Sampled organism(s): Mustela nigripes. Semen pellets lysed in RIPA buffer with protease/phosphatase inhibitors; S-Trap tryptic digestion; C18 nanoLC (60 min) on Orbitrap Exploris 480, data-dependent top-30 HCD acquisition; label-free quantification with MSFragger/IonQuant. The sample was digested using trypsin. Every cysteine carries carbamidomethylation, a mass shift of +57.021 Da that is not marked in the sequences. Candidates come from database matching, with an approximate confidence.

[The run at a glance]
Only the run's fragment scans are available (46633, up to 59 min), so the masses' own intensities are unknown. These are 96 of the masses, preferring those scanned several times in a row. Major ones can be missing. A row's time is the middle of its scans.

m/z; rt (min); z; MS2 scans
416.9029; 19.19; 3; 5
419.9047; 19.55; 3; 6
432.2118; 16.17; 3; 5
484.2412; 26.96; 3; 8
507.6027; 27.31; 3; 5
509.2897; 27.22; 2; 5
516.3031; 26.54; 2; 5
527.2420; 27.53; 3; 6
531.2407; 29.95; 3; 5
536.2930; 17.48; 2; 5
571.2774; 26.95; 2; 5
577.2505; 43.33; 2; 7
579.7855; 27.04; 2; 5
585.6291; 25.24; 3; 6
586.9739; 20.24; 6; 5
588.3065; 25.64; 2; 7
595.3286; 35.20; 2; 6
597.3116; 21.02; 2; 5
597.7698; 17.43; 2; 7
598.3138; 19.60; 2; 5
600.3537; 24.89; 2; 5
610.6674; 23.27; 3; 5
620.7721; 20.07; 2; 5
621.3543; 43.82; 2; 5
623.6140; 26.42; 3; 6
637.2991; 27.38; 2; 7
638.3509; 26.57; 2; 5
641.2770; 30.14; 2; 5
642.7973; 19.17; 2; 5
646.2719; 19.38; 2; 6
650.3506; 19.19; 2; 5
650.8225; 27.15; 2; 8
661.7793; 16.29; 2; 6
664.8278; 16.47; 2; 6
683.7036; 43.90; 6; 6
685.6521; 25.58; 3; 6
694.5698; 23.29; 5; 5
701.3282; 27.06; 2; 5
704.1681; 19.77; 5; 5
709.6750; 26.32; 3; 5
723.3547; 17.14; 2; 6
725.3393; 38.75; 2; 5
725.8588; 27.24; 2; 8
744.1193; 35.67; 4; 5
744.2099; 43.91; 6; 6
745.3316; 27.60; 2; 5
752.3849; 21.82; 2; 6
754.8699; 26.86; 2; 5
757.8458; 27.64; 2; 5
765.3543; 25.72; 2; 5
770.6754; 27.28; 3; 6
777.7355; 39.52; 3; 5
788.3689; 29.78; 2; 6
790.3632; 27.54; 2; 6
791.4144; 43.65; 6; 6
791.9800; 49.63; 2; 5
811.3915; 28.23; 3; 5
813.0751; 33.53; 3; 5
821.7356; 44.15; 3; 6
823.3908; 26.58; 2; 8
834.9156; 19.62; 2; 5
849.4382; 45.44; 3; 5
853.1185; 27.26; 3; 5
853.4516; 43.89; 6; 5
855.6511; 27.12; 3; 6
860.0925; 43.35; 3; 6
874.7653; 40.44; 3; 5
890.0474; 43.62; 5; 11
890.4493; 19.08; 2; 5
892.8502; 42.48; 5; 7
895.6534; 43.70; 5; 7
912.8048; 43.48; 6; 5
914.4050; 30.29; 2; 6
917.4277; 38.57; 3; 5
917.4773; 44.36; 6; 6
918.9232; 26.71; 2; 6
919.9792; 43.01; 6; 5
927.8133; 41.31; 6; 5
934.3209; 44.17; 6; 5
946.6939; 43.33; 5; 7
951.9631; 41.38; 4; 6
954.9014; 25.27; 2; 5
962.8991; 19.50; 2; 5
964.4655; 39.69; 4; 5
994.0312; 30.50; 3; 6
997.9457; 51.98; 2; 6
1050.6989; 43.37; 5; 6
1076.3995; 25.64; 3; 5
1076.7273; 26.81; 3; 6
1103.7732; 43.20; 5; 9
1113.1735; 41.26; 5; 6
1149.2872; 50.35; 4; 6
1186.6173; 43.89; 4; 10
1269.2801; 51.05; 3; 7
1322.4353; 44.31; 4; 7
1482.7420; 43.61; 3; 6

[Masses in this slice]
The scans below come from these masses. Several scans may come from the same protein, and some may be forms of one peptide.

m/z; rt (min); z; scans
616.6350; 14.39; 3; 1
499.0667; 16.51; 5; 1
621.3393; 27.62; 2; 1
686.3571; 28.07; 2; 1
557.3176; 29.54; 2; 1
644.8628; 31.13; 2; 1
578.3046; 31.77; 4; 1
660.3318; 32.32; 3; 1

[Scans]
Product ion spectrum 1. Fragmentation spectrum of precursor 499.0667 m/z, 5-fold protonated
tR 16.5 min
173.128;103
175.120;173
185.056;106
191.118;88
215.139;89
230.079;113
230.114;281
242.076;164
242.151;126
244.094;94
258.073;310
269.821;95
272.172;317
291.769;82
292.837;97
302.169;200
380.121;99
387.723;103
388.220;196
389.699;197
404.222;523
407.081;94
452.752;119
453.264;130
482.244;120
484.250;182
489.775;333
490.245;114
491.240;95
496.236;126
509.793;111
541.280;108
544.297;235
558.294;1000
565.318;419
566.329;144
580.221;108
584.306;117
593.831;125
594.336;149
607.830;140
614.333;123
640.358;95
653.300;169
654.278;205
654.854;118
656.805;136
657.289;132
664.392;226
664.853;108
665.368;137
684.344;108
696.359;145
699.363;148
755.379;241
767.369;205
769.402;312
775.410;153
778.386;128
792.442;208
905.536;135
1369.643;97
Candidate peptides:
- HRPRPYPPNVNEEIQVGHVPR - 99%
Source protein: Fibronectin (FN1, A0A8U0N4K5, Mustela putorius)
Fragment annotation: 175.120 [y1], 272.172 [y2], 565.318 [y5], 664.392 [y6], 792.442 [y7], 905.536 [y8], 453.264 [y8++], 404.222 [b6++], 269.821 [b6+++], 452.752 [b7++], 302.169 [b7+++], 558.294 [b9++], 607.830 [b10++], 664.853 [b11++], 775.410 [y7-NH3], 388.220 [y7-NH3++]

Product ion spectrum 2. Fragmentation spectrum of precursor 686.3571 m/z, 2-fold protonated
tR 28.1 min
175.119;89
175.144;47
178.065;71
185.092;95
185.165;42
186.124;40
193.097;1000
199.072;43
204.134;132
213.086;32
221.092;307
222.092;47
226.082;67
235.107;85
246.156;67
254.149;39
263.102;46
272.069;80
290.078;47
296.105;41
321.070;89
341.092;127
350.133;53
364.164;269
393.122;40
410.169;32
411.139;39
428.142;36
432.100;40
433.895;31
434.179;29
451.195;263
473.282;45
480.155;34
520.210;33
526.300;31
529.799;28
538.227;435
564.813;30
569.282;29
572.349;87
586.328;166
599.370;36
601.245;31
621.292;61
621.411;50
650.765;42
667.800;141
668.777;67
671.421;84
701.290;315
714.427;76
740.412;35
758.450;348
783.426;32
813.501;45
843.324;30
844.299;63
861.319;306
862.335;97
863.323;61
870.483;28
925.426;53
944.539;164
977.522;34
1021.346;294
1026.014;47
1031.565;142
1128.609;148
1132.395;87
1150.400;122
Candidate peptides:
- ENPSWSVVQVAR - 99%
Source protein: High mobility group protein B4 (HMGB4, A0A8U0ME06, Mustela putorius)
Fragment annotation: 175.119 [y1], 246.156 [y2], 473.282 [y4], 572.349 [y5], 671.421 [y6], 758.450 [y7], 944.539 [y8], 1031.565 [y9], 1128.609 [y10], 564.813 [y10++], 701.290 [b6], 226.082 [b2-H2O], 410.169 [b4-H2O]

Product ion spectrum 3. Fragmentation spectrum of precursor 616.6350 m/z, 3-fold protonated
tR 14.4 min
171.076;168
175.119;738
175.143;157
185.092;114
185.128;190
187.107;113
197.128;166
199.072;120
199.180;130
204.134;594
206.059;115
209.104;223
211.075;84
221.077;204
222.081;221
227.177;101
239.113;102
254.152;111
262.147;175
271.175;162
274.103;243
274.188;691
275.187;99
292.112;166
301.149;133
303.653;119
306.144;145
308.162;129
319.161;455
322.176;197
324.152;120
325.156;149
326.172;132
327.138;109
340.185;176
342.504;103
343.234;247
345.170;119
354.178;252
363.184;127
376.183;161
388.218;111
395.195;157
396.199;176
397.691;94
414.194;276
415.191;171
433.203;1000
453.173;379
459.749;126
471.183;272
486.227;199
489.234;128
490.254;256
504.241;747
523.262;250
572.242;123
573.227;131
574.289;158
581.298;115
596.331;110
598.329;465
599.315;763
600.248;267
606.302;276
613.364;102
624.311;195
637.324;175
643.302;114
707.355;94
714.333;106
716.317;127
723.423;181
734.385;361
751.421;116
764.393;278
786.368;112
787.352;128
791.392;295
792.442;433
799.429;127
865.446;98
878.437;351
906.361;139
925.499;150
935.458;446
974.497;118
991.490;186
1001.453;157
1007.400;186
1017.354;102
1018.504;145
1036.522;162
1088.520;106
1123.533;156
Candidate peptides:
- HASVQTTSTGSGPFTDVR - 99%
Source protein: Fibronectin (FN1, A0A8U0N4K5, Mustela putorius)
Fragment annotation: 175.119 [y1], 274.188 [y2], 490.254 [y4], 637.324 [y5], 734.385 [y6], 791.392 [y7], 396.199 [y7++], 878.437 [y8], 935.458 [y9], 1036.522 [y10], 1123.533 [y11], 209.104 [b2], 523.262 [b5], 624.311 [b6], 363.184 [b7++], 1018.504 [y10-H2O], 606.302 [b6-H2O], 303.653 [b6-H2O++], 707.355 [b7-H2O], 354.178 [b7-H2O++], 397.691 [b8-H2O++]

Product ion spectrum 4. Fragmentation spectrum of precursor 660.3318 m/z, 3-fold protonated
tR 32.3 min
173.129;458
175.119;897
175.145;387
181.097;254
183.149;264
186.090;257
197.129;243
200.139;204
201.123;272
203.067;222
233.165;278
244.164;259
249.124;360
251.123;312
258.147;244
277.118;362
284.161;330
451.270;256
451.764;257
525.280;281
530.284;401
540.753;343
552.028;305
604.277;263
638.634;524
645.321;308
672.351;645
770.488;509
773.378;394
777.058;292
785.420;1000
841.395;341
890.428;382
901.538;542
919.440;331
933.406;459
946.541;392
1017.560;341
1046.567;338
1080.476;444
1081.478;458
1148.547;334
Candidate peptides:
- RPPSSFLLFCQDHFAR selected as M+1 - 99%
Source protein: High mobility group protein B4 (HMGB4, A0A8U0ME06, Mustela putorius)
Fragment annotation: 175.119 [y1], 530.284 [y4], 645.321 [y5], 773.378 [y6], 933.406 [y7], 1080.476 [y8], 525.280 [b5], 672.351 [b6], 785.420 [b7], 1081.478 [y8 isotope]

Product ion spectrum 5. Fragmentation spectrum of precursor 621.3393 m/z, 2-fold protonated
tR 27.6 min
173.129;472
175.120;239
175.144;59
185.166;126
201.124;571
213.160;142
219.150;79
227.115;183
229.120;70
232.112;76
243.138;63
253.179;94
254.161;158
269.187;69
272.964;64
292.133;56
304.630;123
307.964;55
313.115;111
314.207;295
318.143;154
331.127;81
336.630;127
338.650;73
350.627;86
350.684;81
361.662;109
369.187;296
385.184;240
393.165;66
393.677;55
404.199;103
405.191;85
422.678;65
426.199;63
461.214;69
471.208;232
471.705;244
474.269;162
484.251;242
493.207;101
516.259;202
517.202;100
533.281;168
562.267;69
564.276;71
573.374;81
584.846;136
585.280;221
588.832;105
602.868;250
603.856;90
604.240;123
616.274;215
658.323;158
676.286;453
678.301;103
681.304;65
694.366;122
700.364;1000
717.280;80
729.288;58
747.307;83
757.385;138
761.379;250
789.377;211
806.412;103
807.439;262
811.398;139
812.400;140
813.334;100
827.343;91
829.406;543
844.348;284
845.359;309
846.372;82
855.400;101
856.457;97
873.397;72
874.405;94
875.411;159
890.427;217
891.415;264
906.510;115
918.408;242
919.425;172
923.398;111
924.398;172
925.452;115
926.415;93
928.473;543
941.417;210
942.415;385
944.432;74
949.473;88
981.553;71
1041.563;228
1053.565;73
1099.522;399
Candidate peptides:
- SLLVEPEGIER - 99%
Source protein: Ovostatin homolog 2 (LOC101693310, A0A8U0NMU4, Mustela putorius)
Fragment annotation: 175.120 [y1], 474.269 [y4], 700.364 [y6], 350.684 [y6++], 829.406 [y7], 928.473 [y8], 1041.563 [y9], 201.124 [b2], 314.207 [b3], 811.398 [y7-H2O], 173.129 [a2], 812.400 [y7-H2O isotope]

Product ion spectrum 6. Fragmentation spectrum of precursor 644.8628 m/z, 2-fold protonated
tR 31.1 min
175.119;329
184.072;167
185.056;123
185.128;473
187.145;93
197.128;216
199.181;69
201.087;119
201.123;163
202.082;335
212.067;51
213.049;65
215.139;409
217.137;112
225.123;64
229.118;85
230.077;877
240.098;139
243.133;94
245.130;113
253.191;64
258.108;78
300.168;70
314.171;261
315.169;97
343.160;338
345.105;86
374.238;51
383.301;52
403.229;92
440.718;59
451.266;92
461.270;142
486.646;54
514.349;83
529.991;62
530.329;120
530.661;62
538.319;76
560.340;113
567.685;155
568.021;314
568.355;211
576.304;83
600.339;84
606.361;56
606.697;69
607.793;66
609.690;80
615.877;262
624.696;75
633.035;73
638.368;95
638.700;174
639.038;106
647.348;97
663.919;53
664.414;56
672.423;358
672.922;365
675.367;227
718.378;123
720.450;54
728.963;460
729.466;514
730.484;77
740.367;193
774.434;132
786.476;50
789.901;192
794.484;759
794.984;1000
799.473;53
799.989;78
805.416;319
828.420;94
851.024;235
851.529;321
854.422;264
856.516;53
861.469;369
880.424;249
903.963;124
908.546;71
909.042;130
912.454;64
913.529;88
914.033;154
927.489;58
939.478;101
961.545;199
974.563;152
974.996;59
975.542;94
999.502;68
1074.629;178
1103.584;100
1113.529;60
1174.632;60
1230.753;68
Candidate peptides:
- LAELSVDVSNIK selected as M+1 - 90%
Source protein: glycerol kinase (GK2, A0A8U0T5Y9, Mustela putorius)
Fragment annotation: 374.238 [y3], 461.270 [y4], 560.340 [y5], 675.367 [y6], 774.434 [y7], 861.469 [y8], 1103.584 [y10], 1174.632 [y11], 185.128 [b2], 314.171 [b3]

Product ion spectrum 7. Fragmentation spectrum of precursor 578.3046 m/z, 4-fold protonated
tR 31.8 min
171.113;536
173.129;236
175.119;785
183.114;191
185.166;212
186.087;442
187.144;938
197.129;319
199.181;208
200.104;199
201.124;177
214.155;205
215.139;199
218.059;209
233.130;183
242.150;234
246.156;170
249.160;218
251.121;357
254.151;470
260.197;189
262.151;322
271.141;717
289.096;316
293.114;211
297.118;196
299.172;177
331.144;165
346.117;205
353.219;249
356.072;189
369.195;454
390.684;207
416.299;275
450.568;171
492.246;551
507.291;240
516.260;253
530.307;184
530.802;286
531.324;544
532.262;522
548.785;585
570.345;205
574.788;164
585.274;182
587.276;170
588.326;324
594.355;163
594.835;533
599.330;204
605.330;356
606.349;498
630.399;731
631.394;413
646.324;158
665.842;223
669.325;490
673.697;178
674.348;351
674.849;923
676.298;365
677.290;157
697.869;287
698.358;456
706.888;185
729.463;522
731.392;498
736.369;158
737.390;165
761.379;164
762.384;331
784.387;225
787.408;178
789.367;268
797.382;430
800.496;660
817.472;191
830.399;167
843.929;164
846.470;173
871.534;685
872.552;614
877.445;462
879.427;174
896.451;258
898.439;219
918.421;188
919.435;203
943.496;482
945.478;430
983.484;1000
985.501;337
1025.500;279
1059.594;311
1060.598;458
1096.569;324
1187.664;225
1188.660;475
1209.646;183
Candidate peptides:
- GLTPGVVYEGQLISVQHYGHR - 99%
Source protein: Fibronectin (FN1, A0A8U0N4K5, Mustela putorius)
Fragment annotation: 175.119 [y1], 369.195 [y3], 532.262 [y4], 669.325 [y5], 797.382 [y6], 896.451 [y7], 983.484 [y8], 492.246 [y8++], 1096.569 [y9], 548.785 [y9++], 1209.646 [y10], 605.330 [y10++], 697.869 [y12++], 762.384 [y13++], 843.929 [y14++], 171.113 [b2], 390.684 [y6-NH3++], 879.427 [y7-NH3], 254.151 [b3-H2O], 507.291 [b6-H2O], 299.172 [int(GQL)], 353.219 [int(PGVV)]
Another precursor seems to contribute: AAQLCGAGMAAVVDKIR, 3+, precursor 577.64. Ions: 271.141 [b3], 416.299 [y3], 531.324 [y4], 630.399 [y5], 729.463 [y6], 800.496 [y7], 871.534 [y8], 1059.594 [y10], 1187.664 [y12]

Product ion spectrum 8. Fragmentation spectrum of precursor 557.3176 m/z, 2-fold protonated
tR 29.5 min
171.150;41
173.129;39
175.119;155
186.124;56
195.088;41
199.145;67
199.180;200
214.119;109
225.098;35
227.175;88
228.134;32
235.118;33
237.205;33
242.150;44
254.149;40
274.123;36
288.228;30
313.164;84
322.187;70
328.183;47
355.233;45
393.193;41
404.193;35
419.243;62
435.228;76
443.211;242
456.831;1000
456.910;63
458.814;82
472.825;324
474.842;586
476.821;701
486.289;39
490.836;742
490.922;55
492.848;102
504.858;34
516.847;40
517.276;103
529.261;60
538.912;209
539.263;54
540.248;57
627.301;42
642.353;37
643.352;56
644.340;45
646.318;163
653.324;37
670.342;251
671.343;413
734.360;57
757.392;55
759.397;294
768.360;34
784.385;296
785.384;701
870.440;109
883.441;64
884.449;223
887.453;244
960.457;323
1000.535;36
Candidate peptides:
- LLQLELNDR - 99%
Source protein: Ovostatin homolog 2 (LOC101693310, A0A8U0NMU4, Mustela putorius)
Fragment annotation: 175.119 [y1], 404.193 [y3], 517.276 [y4], 646.318 [y5], 759.397 [y6], 887.453 [y7], 1000.535 [y8], 227.175 [b2], 355.233 [b3], 870.440 [y7-NH3], 435.228 [y7-H2O++], 199.180 [a2]

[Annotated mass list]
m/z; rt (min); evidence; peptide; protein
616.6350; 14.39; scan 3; HASVQTTSTGSGPFTDVR; FN1
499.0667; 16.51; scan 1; HRPRPYPPNVNEEIQVGHVPR; FN1
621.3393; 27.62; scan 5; SLLVEPEGIER; Ovostatin homolog 2 (A0A8U0NMU4)
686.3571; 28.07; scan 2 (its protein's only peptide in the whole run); ENPSWSVVQVAR; HMGB4 (rests on one peptide)
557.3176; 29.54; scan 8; LLQLELNDR; Ovostatin homolog 2 (A0A8U0NMU4)
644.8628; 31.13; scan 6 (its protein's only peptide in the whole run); LAELSVDVSNIK selected as M+1; GK2 (rests on one peptide)
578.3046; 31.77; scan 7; GLTPGVVYEGQLISVQHYGHR; FN1
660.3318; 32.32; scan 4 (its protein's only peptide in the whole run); RPPSSFLLFCQDHFAR selected as M+1; HMGB4 (rests on one peptide)

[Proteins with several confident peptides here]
- Scans 1, 3 and 7: 3 peptides of Fibronectin (FN1, A0A8U0N4K5, Mustela putorius). These scans cover residues 273-290, 670-690 and 2162-2182 of its 2477 residues.
- Scans 2 and 4: 2 peptides of High mobility group protein B4 (HMGB4, A0A8U0ME06, Mustela putorius). These scans cover residues 97-112 and 116-127 of its 193 residues.
- Scans 5 and 8: 2 peptides of Ovostatin homolog 2 (LOC101693310, A0A8U0NMU4, Mustela putorius). These scans cover residues 373-381 and 901-911 of its 1456 residues.